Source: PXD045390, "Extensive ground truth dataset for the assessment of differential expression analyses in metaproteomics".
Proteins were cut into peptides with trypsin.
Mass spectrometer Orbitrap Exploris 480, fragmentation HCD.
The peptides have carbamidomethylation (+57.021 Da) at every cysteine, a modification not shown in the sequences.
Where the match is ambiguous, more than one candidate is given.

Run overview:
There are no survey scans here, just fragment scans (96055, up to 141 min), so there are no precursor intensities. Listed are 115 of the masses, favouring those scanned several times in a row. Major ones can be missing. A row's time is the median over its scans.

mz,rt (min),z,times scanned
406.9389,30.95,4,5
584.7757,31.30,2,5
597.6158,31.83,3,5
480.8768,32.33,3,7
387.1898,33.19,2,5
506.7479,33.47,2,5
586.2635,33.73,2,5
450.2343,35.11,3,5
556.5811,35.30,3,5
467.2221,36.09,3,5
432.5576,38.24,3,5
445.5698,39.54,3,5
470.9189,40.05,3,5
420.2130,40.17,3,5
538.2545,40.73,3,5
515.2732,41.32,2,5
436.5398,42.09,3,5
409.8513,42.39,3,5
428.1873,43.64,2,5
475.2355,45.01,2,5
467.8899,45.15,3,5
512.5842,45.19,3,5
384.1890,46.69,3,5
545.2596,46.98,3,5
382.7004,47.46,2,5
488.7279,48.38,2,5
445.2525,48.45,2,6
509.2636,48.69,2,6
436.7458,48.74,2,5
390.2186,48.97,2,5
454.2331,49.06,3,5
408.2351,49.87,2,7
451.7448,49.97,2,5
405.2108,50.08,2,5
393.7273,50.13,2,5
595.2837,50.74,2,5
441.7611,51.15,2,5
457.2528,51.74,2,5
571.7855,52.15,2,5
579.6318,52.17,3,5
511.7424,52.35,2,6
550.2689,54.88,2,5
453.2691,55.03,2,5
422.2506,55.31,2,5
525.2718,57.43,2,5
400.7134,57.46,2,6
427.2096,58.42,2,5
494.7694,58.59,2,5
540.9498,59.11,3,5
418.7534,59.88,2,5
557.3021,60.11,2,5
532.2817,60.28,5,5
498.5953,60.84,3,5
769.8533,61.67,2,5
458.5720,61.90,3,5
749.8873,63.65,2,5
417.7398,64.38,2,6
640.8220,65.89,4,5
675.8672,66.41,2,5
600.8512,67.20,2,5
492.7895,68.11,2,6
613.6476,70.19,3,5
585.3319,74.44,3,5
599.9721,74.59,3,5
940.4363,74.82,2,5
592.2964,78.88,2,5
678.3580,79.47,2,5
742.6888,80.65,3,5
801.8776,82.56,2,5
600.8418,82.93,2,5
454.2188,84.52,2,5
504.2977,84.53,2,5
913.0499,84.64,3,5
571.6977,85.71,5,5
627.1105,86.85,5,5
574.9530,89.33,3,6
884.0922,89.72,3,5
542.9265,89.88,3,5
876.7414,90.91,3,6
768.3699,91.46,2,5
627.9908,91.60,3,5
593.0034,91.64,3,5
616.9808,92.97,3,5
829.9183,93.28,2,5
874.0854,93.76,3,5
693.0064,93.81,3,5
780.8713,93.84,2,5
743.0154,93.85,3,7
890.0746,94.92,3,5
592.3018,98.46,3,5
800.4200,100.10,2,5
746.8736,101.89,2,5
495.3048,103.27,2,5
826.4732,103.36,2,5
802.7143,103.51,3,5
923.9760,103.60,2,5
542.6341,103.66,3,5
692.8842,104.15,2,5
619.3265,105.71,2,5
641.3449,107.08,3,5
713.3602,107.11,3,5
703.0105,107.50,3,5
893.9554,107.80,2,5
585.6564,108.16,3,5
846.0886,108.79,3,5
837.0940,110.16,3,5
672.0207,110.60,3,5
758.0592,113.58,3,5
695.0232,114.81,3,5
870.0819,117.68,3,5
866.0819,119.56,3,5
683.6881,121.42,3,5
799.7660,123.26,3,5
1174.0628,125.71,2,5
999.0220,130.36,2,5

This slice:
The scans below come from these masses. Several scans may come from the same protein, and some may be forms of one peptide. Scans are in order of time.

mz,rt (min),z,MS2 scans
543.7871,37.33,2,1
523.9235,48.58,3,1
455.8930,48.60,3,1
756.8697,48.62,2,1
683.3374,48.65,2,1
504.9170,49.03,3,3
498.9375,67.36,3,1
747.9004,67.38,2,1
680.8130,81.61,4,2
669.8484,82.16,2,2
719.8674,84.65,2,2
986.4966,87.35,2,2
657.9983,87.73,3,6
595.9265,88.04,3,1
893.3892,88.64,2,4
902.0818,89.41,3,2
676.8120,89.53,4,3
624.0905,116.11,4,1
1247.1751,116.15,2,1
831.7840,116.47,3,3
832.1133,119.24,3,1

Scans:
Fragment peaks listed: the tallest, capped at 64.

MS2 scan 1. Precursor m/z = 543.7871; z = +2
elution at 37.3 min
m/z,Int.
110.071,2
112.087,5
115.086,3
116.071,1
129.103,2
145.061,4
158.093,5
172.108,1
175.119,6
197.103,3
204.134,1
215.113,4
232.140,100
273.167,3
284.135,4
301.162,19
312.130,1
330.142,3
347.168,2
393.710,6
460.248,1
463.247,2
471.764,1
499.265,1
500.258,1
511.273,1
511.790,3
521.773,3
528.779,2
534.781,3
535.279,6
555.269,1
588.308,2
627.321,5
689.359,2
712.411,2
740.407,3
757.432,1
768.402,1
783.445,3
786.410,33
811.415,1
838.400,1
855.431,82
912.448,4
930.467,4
Suggested sequence: no confident match

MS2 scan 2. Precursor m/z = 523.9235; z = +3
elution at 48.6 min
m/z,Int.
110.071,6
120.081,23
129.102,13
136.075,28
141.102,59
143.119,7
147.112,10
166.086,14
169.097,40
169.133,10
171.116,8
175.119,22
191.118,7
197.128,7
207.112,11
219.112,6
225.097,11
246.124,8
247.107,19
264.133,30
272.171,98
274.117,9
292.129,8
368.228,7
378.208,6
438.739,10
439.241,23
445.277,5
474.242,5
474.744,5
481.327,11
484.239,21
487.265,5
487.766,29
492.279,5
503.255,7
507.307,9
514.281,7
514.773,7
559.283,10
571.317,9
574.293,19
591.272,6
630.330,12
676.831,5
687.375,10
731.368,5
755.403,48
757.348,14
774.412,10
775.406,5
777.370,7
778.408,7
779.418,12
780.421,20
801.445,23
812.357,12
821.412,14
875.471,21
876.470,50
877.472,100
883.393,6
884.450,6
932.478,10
Suggested sequence: not identified

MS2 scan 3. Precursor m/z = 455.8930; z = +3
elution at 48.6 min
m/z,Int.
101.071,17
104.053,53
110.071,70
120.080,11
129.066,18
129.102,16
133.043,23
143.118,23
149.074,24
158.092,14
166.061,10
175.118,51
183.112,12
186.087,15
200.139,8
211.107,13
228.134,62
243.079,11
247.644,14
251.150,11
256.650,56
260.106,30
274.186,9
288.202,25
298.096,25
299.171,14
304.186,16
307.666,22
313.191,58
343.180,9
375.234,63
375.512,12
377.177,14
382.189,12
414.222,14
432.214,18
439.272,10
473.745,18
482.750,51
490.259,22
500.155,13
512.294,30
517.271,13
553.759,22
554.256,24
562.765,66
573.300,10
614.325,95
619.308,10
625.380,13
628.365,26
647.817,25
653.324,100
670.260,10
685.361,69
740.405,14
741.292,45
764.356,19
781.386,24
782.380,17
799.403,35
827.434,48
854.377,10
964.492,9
Suggested sequence: AGICHSDIHTVR
P(correct): 0.99
Fragment matches:
ion	m/z
y1	175.12
y2	274.19
y3	375.23
y4	512.29
y4++	256.65
y5	625.38
y5++	313.19
y6	740.41
y7	827.43
y7++	414.22
y8	964.49
y8++	482.75
y9++	562.77
y9+++	375.51
y10++	619.31
y11++	647.82
y11+++	432.21
b2	129.07
b7	741.29
b8	854.38
y1-NH3	158.09
y4-H2O++	247.64
y5-H2O++	304.19
y8-H2O++	473.75
y9-H2O++	553.76
y9-NH3++	554.26
a2	101.07
int. IH	251.15
int. CH	298.10
int. CHSD	500.16
immonium H	110.07
immonium C(cam)	133.04

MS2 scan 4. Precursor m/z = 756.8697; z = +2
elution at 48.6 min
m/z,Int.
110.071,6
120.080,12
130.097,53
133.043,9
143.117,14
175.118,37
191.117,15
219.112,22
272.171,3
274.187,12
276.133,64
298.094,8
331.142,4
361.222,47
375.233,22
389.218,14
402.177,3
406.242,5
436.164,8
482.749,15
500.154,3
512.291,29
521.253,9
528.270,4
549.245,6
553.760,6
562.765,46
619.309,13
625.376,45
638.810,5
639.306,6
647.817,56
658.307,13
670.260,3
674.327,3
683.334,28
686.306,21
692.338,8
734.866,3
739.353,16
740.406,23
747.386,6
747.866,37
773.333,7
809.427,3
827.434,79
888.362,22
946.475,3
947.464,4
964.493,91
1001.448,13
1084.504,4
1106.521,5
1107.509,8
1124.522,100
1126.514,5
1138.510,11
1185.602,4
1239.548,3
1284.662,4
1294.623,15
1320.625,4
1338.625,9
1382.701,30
Relative to scan 3, this peptide measures about 147.07 Da heavier. Recurring here: scan 3's y5, y6, y7, y8, y8++, y9++, y10++ and y11++. Moved by the same mass: that scan's b2 to 276.13 (b3 here), b7 to 888.36 (b8 here), b8 to 1001.45 (b9 here).
Suggested sequence: FAGICHSDIHTVR
P(correct): 0.99
Fragment matches:
ion	m/z
y1	175.12
y2	274.19
y3	375.23
y4	512.29
y5	625.38
y6	740.41
y7	827.43
y8	964.49
y8++	482.75
y9	1124.52
y9++	562.77
y10++	619.31
y11	1294.62
y11++	647.82
y12++	683.33
b2	219.11
b3	276.13
b4	389.22
b5	549.25
b6	686.31
b7	773.33
b8	888.36
b9	1001.45
b10	1138.51
b11	1239.55
b12	1338.63
y7-H2O	809.43
y8-H2O	946.48
y8-NH3	947.46
y9-H2O	1106.52
y9-NH3	1107.51
y9-H2O++	553.76
y11-H2O++	638.81
y11-NH3++	639.31
y12-H2O++	674.33
b12-H2O	1320.63
a2	191.12
a4	361.22
a5	521.25
a6	658.31
precursor-H2O++	747.87
int. CH	298.09
int. GIC	331.14
int. AGIC	402.18
int. CHSD	500.15
immonium H	110.07
immonium F	120.08
immonium C(cam)	133.04

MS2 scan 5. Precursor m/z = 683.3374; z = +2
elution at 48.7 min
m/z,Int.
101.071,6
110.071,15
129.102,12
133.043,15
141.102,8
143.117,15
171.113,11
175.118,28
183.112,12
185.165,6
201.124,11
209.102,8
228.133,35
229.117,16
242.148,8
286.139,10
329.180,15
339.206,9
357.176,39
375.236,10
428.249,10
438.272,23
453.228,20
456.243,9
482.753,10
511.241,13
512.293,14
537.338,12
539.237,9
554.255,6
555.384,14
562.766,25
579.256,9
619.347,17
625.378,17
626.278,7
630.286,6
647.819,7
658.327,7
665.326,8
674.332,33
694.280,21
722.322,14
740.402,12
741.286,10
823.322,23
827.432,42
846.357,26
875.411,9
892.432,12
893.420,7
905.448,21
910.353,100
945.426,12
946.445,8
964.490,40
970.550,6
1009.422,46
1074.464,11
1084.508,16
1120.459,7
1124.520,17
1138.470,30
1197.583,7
The same neutral mass as scan 3, at another charge and at about the same time. Shared peaks include that scan's y4, y5, y6, y7, y8, y8++, y9++ and y11++.
Suggested sequence: AGICHSDIHTVR
P(correct): 0.99
Fragment matches:
ion	m/z
y1	175.12
y3	375.24
y4	512.29
y5	625.38
y6	740.40
y7	827.43
y8	964.49
y8++	482.75
y9	1124.52
y9++	562.77
y11++	647.82
b3	242.15
b5	539.24
b6	626.28
b7	741.29
y9-NH3++	554.26
b10-H2O	1074.46
a2	101.07
a5	511.24
precursor-H2O++	674.33
immonium H	110.07
immonium C(cam)	133.04

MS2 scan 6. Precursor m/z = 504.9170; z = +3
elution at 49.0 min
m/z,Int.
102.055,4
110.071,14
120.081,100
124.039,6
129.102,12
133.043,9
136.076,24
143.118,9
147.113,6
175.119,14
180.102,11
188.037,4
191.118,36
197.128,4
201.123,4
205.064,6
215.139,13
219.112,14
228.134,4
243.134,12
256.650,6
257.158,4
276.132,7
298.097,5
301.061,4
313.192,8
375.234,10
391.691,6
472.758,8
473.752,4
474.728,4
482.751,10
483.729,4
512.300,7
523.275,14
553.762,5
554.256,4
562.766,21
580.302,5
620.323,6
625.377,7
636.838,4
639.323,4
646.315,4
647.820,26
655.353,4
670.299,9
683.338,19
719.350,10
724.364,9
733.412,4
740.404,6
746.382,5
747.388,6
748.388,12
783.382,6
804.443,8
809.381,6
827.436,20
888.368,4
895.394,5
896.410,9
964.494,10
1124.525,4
The same neutral mass as scan 4, at another charge and at about the same time. The peaks in common include scan 4's y6, y7, y8, y8++, y9, y9++, y11++ and y12++.
Suggested sequence: FAGICHSDIHTVR
P(correct): 0.99
Fragment matches:
ion	m/z
y1	175.12
y3	375.23
y4++	256.65
y5	625.38
y5++	313.19
y6	740.40
y7	827.44
y8	964.49
y8++	482.75
y9	1124.53
y9++	562.77
y11++	647.82
y12++	683.34
b2	219.11
b3	276.13
b8	888.37
y2-NH3	257.16
y9-H2O++	553.76
y9-NH3++	554.26
a2	191.12
int. TV	201.12
int. CH	298.10
immonium H	110.07
immonium F	120.08
immonium C(cam)	133.04

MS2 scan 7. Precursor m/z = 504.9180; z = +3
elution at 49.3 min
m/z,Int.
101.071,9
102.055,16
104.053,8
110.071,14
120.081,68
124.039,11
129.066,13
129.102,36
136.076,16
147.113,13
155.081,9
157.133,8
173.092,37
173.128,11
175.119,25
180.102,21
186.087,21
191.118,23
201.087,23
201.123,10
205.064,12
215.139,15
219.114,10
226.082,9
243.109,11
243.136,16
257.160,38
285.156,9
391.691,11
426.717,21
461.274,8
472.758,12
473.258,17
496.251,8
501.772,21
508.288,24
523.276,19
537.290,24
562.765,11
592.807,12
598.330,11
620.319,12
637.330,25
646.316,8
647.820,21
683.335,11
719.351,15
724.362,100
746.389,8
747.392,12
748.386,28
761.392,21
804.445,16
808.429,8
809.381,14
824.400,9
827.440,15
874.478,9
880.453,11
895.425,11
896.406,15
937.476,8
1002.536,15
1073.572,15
The same precursor as scan 6 and at about the same time. Recurring here: that scan's b2, y1, y7, y9++, y11++ and y12++.
Suggested sequence: FAGICHSDIHTVR
P(correct): 0.90
Fragment matches:
ion	m/z
y1	175.12
y7	827.44
y9++	562.77
y11++	647.82
y12++	683.34
b2	219.11
y2-NH3	257.16
a2	191.12
immonium H	110.07
immonium F	120.08
Likely co-fragmented peptide: AGGVSEGLYR [z=2] - b2 129.07, b3 186.09, b4 285.16, y4 508.29, y5 637.33, y6 724.36, y8 880.45, y9 937.48

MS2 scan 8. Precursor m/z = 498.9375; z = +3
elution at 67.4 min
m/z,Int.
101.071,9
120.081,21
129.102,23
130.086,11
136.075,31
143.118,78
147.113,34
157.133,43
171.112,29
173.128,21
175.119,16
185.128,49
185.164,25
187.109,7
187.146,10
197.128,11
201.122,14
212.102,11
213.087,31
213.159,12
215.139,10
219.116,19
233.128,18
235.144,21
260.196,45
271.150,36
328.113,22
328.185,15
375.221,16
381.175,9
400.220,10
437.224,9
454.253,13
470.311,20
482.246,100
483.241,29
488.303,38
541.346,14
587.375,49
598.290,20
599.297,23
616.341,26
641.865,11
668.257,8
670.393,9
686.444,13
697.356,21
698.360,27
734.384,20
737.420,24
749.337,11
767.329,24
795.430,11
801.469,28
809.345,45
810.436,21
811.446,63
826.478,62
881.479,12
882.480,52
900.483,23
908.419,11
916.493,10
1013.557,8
Suggested sequence: RNPNPDDVVIDIK
P(correct): 0.99
Fragment matches:
ion	m/z
y1	147.11
y2	260.20
y3	375.22
y4	488.30
y5	587.38
y6	686.44
y7	801.47
y8	916.49
y9	1013.56
b2	271.15
b4	482.25
b7	809.35
b8	908.42
y1-H2O	129.10
y1-NH3	130.09
a4	454.25
int. PDD	328.11
int. VID	328.19

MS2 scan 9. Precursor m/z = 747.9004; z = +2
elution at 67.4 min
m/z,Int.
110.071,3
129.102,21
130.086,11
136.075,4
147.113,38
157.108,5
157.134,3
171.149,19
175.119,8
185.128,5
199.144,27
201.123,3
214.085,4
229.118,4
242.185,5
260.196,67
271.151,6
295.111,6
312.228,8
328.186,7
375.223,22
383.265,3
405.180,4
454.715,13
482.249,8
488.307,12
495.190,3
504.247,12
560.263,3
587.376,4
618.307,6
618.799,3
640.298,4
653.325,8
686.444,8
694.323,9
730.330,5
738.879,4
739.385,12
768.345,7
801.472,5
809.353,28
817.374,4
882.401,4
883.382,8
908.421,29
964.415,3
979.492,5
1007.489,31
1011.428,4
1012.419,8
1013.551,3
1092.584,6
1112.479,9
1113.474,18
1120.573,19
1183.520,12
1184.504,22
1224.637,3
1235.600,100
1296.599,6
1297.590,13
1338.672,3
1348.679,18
The same neutral mass as scan 8, at another charge and at about the same time. Shared peaks include scan 8's y1, y2, y3, y4, y5, y6, y7 and y9.
Suggested sequence: RNPNPDDVVIDIK
P(correct): 0.99
Fragment matches:
ion	m/z
y1	147.11
y2	260.20
y3	375.22
y4	488.31
y5	587.38
y6	686.44
y7	801.47
y9	1013.55
y11	1224.64
b2	271.15
b4	482.25
b6	694.32
b7	809.35
b7++	405.18
b8	908.42
b8++	454.72
b9	1007.49
b9++	504.25
b10	1120.57
b11	1235.60
b11++	618.31
b12	1348.68
y1-H2O	129.10
y1-NH3	130.09
y2-H2O	242.19
a9	979.49
a10	1092.58
precursor-NH3++	739.39
int. VV-CO	171.15
int. VV	199.14
int. ID-CO	201.12
int. ID	229.12
int. VVI	312.23
int. VID	328.19

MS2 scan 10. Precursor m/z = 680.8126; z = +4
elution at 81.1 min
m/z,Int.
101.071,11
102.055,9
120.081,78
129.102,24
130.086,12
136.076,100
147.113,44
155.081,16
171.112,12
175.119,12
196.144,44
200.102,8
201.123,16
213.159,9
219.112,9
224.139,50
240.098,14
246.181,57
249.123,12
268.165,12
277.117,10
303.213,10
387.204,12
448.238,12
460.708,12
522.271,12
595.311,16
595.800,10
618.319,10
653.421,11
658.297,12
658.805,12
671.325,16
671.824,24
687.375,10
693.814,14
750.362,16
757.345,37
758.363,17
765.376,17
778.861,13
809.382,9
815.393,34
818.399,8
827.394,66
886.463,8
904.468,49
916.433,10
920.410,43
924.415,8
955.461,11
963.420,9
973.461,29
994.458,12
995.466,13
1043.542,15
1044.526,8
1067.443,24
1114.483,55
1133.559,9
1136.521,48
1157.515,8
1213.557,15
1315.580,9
Suggested sequence: DLDREQYM[Oxidation]PGLAGTYNDFEADRK
P(correct): 0.99
Fragment matches:
ion	m/z
y1	147.11
y2	303.21
y5	618.32
y6	765.38
y8	994.46
y9	1157.52
y11	1315.58
y11++	658.30
y12++	693.81
y13++	750.36
y14++	778.86
y15++	827.39
b6	757.35
b7	920.41
b7++	460.71
b8	1067.44
y1-H2O	129.10
y1-NH3	130.09
y15-H2O++	818.40
b11-H2O++	658.81
a2	201.12
int. PG	155.08
int. GL	171.11
int. FE-CO	249.12
int. PGL	268.17
int. FE	277.12
immonium Q	101.07
immonium E	102.06
immonium F	120.08
immonium Y	136.08
y8 13C	995.47

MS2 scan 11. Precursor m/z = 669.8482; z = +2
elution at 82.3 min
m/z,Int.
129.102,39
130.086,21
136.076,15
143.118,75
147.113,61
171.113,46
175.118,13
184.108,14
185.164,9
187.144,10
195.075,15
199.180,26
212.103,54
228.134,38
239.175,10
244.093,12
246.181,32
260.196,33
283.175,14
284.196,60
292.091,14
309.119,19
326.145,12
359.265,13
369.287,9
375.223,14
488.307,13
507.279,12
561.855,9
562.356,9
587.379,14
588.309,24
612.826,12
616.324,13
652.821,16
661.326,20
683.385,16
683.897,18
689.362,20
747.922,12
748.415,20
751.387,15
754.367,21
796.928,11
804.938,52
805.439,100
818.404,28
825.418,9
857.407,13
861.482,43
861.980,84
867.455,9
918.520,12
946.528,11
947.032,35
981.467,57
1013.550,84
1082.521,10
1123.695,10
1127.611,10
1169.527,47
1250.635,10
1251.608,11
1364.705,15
Compared with scan 9, the neutral mass is about 156.10 Da lighter. The peaks in common include that scan's y1, y2, y3, y4, y5 and y9. Moved by the same mass: that scan's b4 to 326.15 (b3 here).
Suggested sequence: NPNPDDVVIDIK
P(correct): 0.99
Fragment matches:
ion	m/z
y1	147.11
y2	260.20
y3	375.22
y4	488.31
y5	587.38
y9	1013.55
y9++	507.28
y11++	612.83
b2	212.10
b3	326.15
y1-H2O	129.10
y1-NH3	130.09
b2-NH3	195.08
b3-NH3	309.12
a2	184.11
Likely co-fragmented peptide: GIGMYETPTGWK [z=2] - b2 171.11, b3 228.13, y5 588.31, y6 689.36, y7 818.40, y8 981.47, y10 1169.53

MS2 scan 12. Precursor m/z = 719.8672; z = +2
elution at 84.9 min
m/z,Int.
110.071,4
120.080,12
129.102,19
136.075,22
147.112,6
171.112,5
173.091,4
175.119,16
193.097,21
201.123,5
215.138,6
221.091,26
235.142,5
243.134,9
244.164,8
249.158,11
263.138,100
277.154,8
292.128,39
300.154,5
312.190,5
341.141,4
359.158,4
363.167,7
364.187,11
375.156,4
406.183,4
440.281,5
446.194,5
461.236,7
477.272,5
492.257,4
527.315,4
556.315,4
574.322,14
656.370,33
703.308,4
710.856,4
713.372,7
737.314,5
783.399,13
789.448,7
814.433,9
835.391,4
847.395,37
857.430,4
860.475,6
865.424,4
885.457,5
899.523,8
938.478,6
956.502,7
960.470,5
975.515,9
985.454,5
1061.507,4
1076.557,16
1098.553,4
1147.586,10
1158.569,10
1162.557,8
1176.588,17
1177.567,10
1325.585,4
Suggested sequence: GYAATDASKPLTPF
P(correct): 0.99
Fragment matches:
ion	m/z
y2	263.14
y3	364.19
y4	477.27
y5	574.32
y7	789.45
y8	860.48
y9	975.52
y10	1076.56
y11	1147.59
b2	221.09
b3	292.13
b4	363.17
b8	737.31
b12	1176.59
y5-H2O	556.32
b9-H2O	847.40
b12-H2O	1158.57
a2	193.10
precursor-H2O++	710.86
int. AT	173.09
int. LT	215.14
int. PLT	312.19
int. AATD	359.16
immonium F	120.08
immonium Y	136.08

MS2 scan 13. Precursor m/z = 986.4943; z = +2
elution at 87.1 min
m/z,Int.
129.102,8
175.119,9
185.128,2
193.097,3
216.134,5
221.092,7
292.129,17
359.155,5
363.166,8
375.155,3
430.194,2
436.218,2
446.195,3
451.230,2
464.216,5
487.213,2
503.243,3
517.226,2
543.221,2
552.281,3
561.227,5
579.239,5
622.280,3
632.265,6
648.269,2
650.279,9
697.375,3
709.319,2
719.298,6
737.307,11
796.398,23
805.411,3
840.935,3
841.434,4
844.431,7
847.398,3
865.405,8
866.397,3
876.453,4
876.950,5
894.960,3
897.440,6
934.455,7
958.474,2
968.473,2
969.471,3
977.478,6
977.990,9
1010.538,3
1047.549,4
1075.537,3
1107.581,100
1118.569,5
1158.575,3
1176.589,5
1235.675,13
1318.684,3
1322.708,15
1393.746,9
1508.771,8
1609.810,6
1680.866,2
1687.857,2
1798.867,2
Relative to scan 12, the neutral mass is about 533.25 Da heavier. Shared peaks include scan 12's b2, b3, b4, b8 and b12. Shifted by that mass: scan 12's y2 to 796.40 (y6 here), y3 to 897.44 (y7 here), y4 to 1010.54 (y8 here), y5 to 1107.58 (y9 here), y7 to 1322.71 (y11 here).
Suggested sequence: GYAATDASKPLTPFTFER
P(correct): 0.99
Fragment matches:
ion	m/z
y1	175.12
y3	451.23
y4	552.28
y6	796.40
y7	897.44
y8	1010.54
y9	1107.58
y10	1235.68
y11	1322.71
y12	1393.75
y12++	697.38
y13	1508.77
y14	1609.81
y14++	805.41
y15	1680.87
y15++	840.94
y16++	876.45
b2	221.09
b3	292.13
b4	363.17
b5	464.22
b6	579.24
b7	650.28
b8	737.31
b9	865.41
b11	1075.54
b12	1176.59
b5-H2O	446.20
b6-H2O	561.23
b7-H2O	632.27
b8-H2O	719.30
b9-H2O	847.40
b12-H2O	1158.58
a2	193.10
a5	436.22
a7	622.28
a8	709.32
a11	1047.55
precursor-H2O++	977.48
precursor-NH3++	977.99
int. SK	216.13
int. AATD	359.16
y15++ 13C	841.43
y16++ 13C	876.95

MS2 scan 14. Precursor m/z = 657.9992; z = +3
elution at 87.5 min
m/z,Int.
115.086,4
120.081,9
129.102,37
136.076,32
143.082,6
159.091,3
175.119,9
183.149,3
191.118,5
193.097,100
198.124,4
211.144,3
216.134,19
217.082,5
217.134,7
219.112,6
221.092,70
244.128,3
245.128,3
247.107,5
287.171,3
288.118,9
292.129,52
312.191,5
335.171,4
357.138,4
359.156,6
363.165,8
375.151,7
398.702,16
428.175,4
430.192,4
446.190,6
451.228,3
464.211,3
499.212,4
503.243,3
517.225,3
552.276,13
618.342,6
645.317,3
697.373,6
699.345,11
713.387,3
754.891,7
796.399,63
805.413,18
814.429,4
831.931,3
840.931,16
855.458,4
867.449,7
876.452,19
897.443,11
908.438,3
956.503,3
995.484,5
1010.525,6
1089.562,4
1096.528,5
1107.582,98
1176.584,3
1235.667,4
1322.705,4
Same neutral mass as scan 13, in a different charge state and at about the same time. The peaks in common include that scan's y8, y9, y10, y11, y12++, y14++, y15++ and y16++.
Suggested sequence: GYAATDASKPLTPFTFER
P(correct): 0.99
Fragment matches:
ion	m/z
y1	175.12
y3	451.23
y4	552.28
y5	699.35
y6	796.40
y6++	398.70
y7	897.44
y8	1010.53
y9	1107.58
y10	1235.67
y10++	618.34
y11	1322.71
y12++	697.37
y13++	754.89
y14++	805.41
y15++	840.93
y16++	876.45
b2	221.09
b3	292.13
b4	363.17
b5	464.21
b12	1176.58
y9-H2O	1089.56
y15-H2O++	831.93
y16-H2O++	867.45
a2	193.10
a4	335.17
int. AA-CO	115.09
int. AA	143.08
int. PL-CO	183.15
int. SK-H2O	198.12
int. PL	211.14
int. SK	216.13
int. TD	217.08
int. PF-CO	217.13
int. AAT	244.13
int. PF	245.13
int. ASK	287.17
int. ATD	288.12
int. PLT	312.19
int. AATD	359.16
int. TDAS	375.15
immonium F	120.08
immonium Y	136.08

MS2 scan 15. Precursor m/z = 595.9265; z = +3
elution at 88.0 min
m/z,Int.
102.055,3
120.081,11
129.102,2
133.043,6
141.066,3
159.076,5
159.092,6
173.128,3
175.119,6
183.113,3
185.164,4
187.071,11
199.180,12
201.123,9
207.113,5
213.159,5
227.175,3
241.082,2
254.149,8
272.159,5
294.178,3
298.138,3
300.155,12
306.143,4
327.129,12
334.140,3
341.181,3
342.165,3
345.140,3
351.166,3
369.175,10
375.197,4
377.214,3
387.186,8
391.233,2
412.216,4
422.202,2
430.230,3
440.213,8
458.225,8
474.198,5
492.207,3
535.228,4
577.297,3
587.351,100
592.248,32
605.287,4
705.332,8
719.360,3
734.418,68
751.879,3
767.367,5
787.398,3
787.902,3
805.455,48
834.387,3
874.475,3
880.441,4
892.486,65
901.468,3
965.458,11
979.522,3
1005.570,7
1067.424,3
Suggested sequence: VGVGCFVDSCIGCAER
P(correct): 0.90
Fragment matches:
ion	m/z
y1	175.12
y3	375.20
y4	535.23
y5	592.25
y6	705.33
y9	1067.42
b7	719.36
b8	834.39
a2	129.10
immonium E	102.06
immonium F	120.08
immonium C(cam)	133.04
Likely co-fragmented peptide: ADLSAFPITTR [z=2] - b2 187.07, b3 300.16, y3 377.21, b4 387.19, b5 458.23, y5 587.35, y6 734.42, y7 805.46, y8 892.49, y9 1005.57

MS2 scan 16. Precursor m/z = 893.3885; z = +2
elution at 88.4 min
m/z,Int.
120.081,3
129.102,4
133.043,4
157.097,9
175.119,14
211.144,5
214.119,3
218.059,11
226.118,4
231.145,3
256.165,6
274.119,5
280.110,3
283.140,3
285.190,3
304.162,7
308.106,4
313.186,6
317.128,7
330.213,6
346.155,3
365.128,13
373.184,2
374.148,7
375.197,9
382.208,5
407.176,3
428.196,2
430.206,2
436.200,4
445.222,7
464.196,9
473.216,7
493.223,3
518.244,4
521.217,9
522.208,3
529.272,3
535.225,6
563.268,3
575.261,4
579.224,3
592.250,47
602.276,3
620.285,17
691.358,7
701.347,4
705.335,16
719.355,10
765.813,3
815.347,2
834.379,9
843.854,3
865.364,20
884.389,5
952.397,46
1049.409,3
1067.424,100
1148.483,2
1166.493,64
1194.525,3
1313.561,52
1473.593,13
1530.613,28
Same neutral mass as scan 15, at another charge and at about the same time. The peaks in common include that scan's b7, b8, y1, y3, y4, y5, y6 and y9.
Suggested sequence: VGVGCFVDSCIGCAER
P(correct): 0.99
Fragment matches:
ion	m/z
y1	175.12
y2	304.16
y3	375.20
y4	535.23
y5	592.25
y6	705.34
y7	865.36
y8	952.40
y9	1067.42
y10	1166.49
y11	1313.56
y12	1473.59
y13	1530.61
y13++	765.81
y14++	815.35
y15++	843.85
b2	157.10
b3	256.17
b4	313.19
b5	473.22
b6	620.29
b7	719.36
b8	834.38
b11	1194.53
y9-H2O	1049.41
y10-H2O	1148.48
b6-H2O	602.28
b7-H2O	701.35
a2	129.10
a4	285.19
a5	445.22
a7	691.36
precursor-H2O++	884.39
int. GVG	214.12
int. GC	218.06
int. CF-CO	280.11
int. CF	308.11
int. VGC	317.13
int. GCF	365.13
int. GVGC	374.15
int. CFV	407.18
int. VGCF	464.20
immonium F	120.08
immonium C(cam)	133.04

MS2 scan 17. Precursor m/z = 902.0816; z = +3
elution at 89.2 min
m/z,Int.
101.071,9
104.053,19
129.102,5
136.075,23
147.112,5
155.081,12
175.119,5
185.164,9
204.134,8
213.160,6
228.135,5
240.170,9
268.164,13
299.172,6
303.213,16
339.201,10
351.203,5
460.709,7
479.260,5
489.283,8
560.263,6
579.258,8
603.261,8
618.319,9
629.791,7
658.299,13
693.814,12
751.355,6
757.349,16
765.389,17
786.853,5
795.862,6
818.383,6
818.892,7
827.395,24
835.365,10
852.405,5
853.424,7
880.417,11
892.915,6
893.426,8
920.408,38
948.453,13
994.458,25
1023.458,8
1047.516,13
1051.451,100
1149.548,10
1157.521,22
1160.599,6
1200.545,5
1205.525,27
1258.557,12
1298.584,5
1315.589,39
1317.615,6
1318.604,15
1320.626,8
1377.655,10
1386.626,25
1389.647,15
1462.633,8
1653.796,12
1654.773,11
Against scan 10, the neutral mass is about 16.00 Da lighter. Shared peaks include that scan's y5, y6, y8, y9, y11, y11++, y12++ and y15++. Moved by the same mass: that scan's b8 to 1051.45.
Suggested sequence: DLDREQYMPGLAGTYNDFEADRK
P(correct): 0.99
Fragment matches:
ion	m/z
y1	147.11
y2	303.21
y5	618.32
y6	765.39
y7	880.42
y8	994.46
y9	1157.52
y9++	579.26
y10	1258.56
y10++	629.79
y11	1315.59
y11++	658.30
y12	1386.63
y12++	693.81
y15	1653.80
y15++	827.40
y16++	892.92
b6	757.35
b7	920.41
b7++	460.71
b8	1051.45
b10	1205.53
b10++	603.26
b11	1318.60
b12	1389.65
y1-H2O	129.10
y15-H2O++	818.38
a8	1023.46
int. PG	155.08
int. PGL	268.16
int. GLAG	299.17
int. PGLA	339.20
immonium Q	101.07
immonium M	104.05
immonium Y	136.08

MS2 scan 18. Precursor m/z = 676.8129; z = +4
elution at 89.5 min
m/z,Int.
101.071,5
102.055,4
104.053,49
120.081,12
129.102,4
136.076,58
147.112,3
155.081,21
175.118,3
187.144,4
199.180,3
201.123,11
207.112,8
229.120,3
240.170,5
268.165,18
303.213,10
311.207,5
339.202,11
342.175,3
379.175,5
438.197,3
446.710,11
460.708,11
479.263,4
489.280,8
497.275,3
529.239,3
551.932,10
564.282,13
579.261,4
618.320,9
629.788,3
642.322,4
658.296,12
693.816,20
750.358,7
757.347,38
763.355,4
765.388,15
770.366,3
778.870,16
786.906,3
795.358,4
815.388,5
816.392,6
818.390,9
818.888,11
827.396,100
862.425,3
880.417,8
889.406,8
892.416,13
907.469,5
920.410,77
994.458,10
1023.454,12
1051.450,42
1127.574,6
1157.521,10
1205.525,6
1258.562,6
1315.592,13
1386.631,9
Same neutral mass as scan 17, in a different charge state and at about the same time. The peaks in common include that scan's y9++, y10, y10++, y11, y11++, y12, y12++ and y15++.
Suggested sequence: DLDREQYMPGLAGTYNDFEADRK
P(correct): 0.99
Fragment matches:
ion	m/z
y1	147.11
y2	303.21
y4	489.28
y5	618.32
y6	765.39
y7	880.42
y8	994.46
y9	1157.52
y9++	579.26
y10	1258.56
y10++	629.79
y11	1315.59
y11++	658.30
y12	1386.63
y12++	693.82
y13++	750.36
y14++	778.87
y15++	827.40
y15+++	551.93
b2	229.12
b6	757.35
b6++	379.18
b7	920.41
b7++	460.71
b8	1051.45
b10	1205.53
y1-H2O	129.10
y15-H2O++	818.39
y15-NH3++	818.89
a2	201.12
a7	892.42
a8	1023.45
int. PG	155.08
int. PGL	268.17
int. PGLA	339.20
int. PGLAGT	497.28
int. DREQ	529.24
immonium Q	101.07
immonium E	102.06
immonium M	104.05
immonium F	120.08
immonium Y	136.08

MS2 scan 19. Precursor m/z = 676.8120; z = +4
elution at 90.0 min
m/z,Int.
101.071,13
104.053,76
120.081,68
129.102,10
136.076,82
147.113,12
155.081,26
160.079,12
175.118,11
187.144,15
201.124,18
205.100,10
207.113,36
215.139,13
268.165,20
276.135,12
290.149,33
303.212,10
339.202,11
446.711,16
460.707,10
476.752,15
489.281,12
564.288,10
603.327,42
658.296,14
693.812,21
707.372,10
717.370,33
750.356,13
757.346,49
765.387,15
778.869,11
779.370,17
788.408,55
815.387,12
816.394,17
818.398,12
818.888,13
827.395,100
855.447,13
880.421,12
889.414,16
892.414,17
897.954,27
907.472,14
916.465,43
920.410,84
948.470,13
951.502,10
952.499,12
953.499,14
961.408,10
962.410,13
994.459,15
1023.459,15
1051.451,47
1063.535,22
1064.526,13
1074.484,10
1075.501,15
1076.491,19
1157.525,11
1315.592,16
The same precursor as scan 18 and at about the same time. The peaks in common include that scan's y8, y9, y11, y11++, y12++, y13++, y14++ and y15++.
Suggested sequence: DLDREQYMPGLAGTYNDFEADRK
P(correct): 0.99
Fragment matches:
ion	m/z
y1	147.11
y2	303.21
y4	489.28
y6	765.39
y7	880.42
y8	994.46
y9	1157.53
y11	1315.59
y11++	658.30
y12++	693.81
y13++	750.36
y14++	778.87
y15++	827.40
b6	757.35
b7	920.41
b7++	460.71
b8	1051.45
y1-H2O	129.10
y15-H2O++	818.40
y15-NH3++	818.89
b17-H2O++	961.41
a2	201.12
a7	892.41
a8	1023.46
int. PG	155.08
int. PGL	268.17
int. PGLA	339.20
immonium Q	101.07
immonium M	104.05
immonium F	120.08
immonium Y	136.08
y14++ 13C	779.37

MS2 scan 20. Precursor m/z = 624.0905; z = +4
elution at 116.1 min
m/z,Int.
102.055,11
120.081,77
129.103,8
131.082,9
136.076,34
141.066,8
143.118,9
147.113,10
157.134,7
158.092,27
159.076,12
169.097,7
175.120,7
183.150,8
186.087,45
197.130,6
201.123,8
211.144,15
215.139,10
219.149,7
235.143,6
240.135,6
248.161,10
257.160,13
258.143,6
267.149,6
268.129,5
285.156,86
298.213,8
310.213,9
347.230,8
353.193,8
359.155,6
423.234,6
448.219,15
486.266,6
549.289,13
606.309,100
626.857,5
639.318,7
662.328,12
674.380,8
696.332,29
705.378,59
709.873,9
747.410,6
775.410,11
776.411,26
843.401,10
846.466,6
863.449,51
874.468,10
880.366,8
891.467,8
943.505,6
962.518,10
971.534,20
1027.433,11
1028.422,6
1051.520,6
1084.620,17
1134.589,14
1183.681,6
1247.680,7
Suggested sequence: NAVYPIVPGHEIAGIVSAVGSDVTK
P(correct): 0.99
Fragment matches:
ion	m/z
y1	147.11
y2	248.16
y3	347.23
y5	549.29
y6	606.31
y7	705.38
y7++	353.19
y8	776.41
y9	863.45
y10	962.52
b2	186.09
b3	285.16
b4	448.22
b14++	709.87
y1-H2O	129.10
b3-H2O	267.15
b3-NH3	268.13
a2	158.09
a3	257.16
int. SA-CO	131.08
int. SA-H2O	141.07
int. SA	159.08
int. PI-CO	183.15
int. VP	197.13
int. VT	201.12
int. PI	211.14
int. VSA-H2O	240.14
int. VSA	258.14
int. PIV	310.21
int. VGSD	359.16
immonium E	102.06
immonium Y	136.08

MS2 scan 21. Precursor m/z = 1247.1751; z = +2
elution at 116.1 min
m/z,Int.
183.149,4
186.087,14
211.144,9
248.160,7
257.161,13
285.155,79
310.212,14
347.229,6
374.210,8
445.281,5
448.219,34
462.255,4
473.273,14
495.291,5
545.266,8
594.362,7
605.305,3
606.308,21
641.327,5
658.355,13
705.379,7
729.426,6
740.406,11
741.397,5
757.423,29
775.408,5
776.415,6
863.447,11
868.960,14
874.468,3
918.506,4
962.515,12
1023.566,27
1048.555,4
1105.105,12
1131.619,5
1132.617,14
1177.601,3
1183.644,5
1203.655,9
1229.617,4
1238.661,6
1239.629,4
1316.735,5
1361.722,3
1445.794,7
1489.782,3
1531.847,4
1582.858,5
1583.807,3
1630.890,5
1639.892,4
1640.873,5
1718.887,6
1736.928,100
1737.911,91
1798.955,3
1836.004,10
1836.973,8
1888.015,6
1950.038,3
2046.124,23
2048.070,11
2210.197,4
The same neutral mass as scan 20, at another charge and at about the same time. Shared peaks include that scan's b4, y2, y3, y6, y7, y8, y9 and y10.
Suggested sequence: NAVYPIVPGHEIAGIVSAVGSDVTK
P(correct): 0.99
Fragment matches:
ion	m/z
y2	248.16
y3	347.23
y4	462.26
y6	606.31
y7	705.38
y8	776.42
y9	863.45
y10	962.52
y12	1132.62
y13	1203.66
y14	1316.74
y15	1445.79
y16	1582.86
y18	1736.93
y18++	868.96
y19	1836.00
y19++	918.51
y21	2046.12
y21++	1023.57
y22++	1105.11
b2	186.09
b3	285.16
b4	448.22
b5	545.27
b6	658.36
b7	757.42
b10	1048.56
b11	1177.60
b13	1361.72
b15	1531.85
b16	1630.89
b19	1888.02
y18-H2O	1718.89
b6-NH3	641.33
b7-NH3	740.41
a3	257.16
a7	729.43
precursor-NH3++	1238.66
int. PI-CO	183.15
int. PI	211.14
int. PIV	310.21
int. YPI	374.21
int. VYPI	473.27
int. PGHEIA	605.31

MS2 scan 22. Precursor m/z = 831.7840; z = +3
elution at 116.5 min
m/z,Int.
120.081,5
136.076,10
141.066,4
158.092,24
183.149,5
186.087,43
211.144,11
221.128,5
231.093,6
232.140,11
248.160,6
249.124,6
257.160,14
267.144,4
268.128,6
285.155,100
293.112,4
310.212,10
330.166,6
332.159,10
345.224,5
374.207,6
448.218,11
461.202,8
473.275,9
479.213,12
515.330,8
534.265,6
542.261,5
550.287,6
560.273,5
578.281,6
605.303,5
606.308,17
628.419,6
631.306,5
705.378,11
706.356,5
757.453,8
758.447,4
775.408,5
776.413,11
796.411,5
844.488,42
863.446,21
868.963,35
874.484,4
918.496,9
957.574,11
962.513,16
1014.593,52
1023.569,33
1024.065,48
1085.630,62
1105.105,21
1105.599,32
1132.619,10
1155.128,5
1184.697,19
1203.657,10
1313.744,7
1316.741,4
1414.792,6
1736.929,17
Same neutral mass as scan 20, in a different charge state and at about the same time. Shared peaks include scan 20's b3, b4, y2, y6, y7, y8, y9 and y10.
Suggested sequence: NAVYPIVPGHEIAGIVSAVGSDVTK
P(correct): 0.99
Fragment matches:
ion	m/z
y2	248.16
y6	606.31
y7	705.38
y8	776.41
y9	863.45
y10	962.51
y12	1132.62
y13	1203.66
y14	1316.74
y18	1736.93
y18++	868.96
y19++	918.50
y21++	1023.57
y22++	1105.11
b2	186.09
b3	285.16
b4	448.22
b3-H2O	267.14
b3-NH3	268.13
a2	158.09
a3	257.16
int. PI-CO	183.15
int. PI	211.14
int. PIV	310.21
int. YPI	374.21
int. VYPI	473.28
int. PGHEI	534.27
int. PGHEIA	605.30
immonium Y	136.08
y21++ 13C	1024.07
y22++ 13C	1105.60
Likely co-fragmented peptide: FTTEVAGISELGLIGR [z=2] - y2 232.14, b2 249.12, y3 345.22, b4 479.21, y5 515.33, b5 578.28, y7 757.45, y8 844.49, y9 957.57, y10 1014.59, y11 1085.63, y12 1184.70, y13 1313.74, y14 1414.79

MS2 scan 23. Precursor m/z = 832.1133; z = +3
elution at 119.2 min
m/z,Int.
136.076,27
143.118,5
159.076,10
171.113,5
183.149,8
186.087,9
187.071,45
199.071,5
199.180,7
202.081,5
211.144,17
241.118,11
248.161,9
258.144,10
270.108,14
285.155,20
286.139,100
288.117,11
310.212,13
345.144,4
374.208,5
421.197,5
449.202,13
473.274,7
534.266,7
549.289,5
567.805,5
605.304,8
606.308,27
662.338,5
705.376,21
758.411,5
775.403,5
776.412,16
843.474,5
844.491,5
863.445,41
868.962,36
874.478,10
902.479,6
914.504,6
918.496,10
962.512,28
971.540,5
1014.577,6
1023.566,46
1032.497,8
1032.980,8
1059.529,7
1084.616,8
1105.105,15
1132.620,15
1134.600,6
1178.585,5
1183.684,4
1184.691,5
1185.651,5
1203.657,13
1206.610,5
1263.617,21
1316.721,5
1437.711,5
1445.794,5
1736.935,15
Relative to scan 21, this peptide measures about 0.98 Da heavier. Recurring here: scan 21's y12, y13, y15, y18, y18++, y19++, y21++ and y22++. Shifted by that mass: that scan's b2 to 187.07, b3 to 286.14, b4 to 449.20, b7 to 758.41, b11 to 1178.59.
Suggested sequence: N[Deamidated]AVYPIVPGHEIAGIVSAVGSDVTK
P(correct): 0.95
Fragment matches:
ion	m/z
y2	248.16
y5	549.29
y6	606.31
y7	705.38
y8	776.41
y9	863.45
y10	962.51
y12	1132.62
y13	1203.66
y15	1445.79
y18	1736.94
y18++	868.96
y19++	918.50
y21++	1023.57
y22++	1105.11
b2	187.07
b3	286.14
b4	449.20
b7	758.41
b11	1178.59
y13-H2O	1185.65
a2	159.08
a3	258.14
int. AV-CO	143.12
int. AV	171.11
int. PI-CO	183.15
int. PI	211.14
int. PIV	310.21
int. YPI	374.21
int. VYPI	473.27
int. PGHEI	534.27
int. PGHEIA	605.30
immonium Y	136.08

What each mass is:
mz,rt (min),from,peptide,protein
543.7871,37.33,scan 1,unlabelled,-
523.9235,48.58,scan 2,unlabelled,-
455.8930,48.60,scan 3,AGICHSDIHTVR,Alcohol dehydrogenase (Q1MEC7)
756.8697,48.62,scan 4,FAGICHSDIHTVR,Alcohol dehydrogenase (Q1MEC7)
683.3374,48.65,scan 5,AGICHSDIHTVR,Alcohol dehydrogenase (Q1MEC7)
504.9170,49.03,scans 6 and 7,FAGICHSDIHTVR,Alcohol dehydrogenase (Q1MEC7)
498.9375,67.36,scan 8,RNPNPDDVVIDIK,Alcohol dehydrogenase (Q1MEC7)
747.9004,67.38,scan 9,RNPNPDDVVIDIK,Alcohol dehydrogenase (Q1MEC7)
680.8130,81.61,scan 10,DLDREQYM[Oxidation]PGLAGTYNDFEADRK,Alcohol dehydrogenase (Q1MEC7)
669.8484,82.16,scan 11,NPNPDDVVIDIK,Alcohol dehydrogenase (Q1MEC7)
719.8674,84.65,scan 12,GYAATDASKPLTPF,Alcohol dehydrogenase (Q1MEC7)
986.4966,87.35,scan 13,GYAATDASKPLTPFTFER,Alcohol dehydrogenase (Q1MEC7)
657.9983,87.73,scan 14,GYAATDASKPLTPFTFER,Alcohol dehydrogenase (Q1MEC7)
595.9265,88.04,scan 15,VGVGCFVDSCIGCAER,Alcohol dehydrogenase (Q1MEC7)
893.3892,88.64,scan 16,VGVGCFVDSCIGCAER,Alcohol dehydrogenase (Q1MEC7)
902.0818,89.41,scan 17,DLDREQYMPGLAGTYNDFEADRK,Alcohol dehydrogenase (Q1MEC7)
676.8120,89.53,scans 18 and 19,DLDREQYMPGLAGTYNDFEADRK,Alcohol dehydrogenase (Q1MEC7)
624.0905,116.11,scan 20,NAVYPIVPGHEIAGIVSAVGSDVTK,Alcohol dehydrogenase (Q1MEC7)
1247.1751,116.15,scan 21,NAVYPIVPGHEIAGIVSAVGSDVTK,Alcohol dehydrogenase (Q1MEC7)
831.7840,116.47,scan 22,NAVYPIVPGHEIAGIVSAVGSDVTK,Alcohol dehydrogenase (Q1MEC7)
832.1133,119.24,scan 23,N[Deamidated]AVYPIVPGHEIAGIVSAVGSDVTK,Alcohol dehydrogenase (Q1MEC7)

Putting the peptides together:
- Scans 3, 4, 5, 6, 7, 8, 9, 10, 11, 12, 13, 14, 15, 16, 17, 18, 19, 20, 21, 22 and 23: 9 peptides of Alcohol dehydrogenase (RL3212, Q1MEC7, Rhizobium johnstonii). These scans cover residues 6-49, 54-78 and 85-123 of its 348 residues.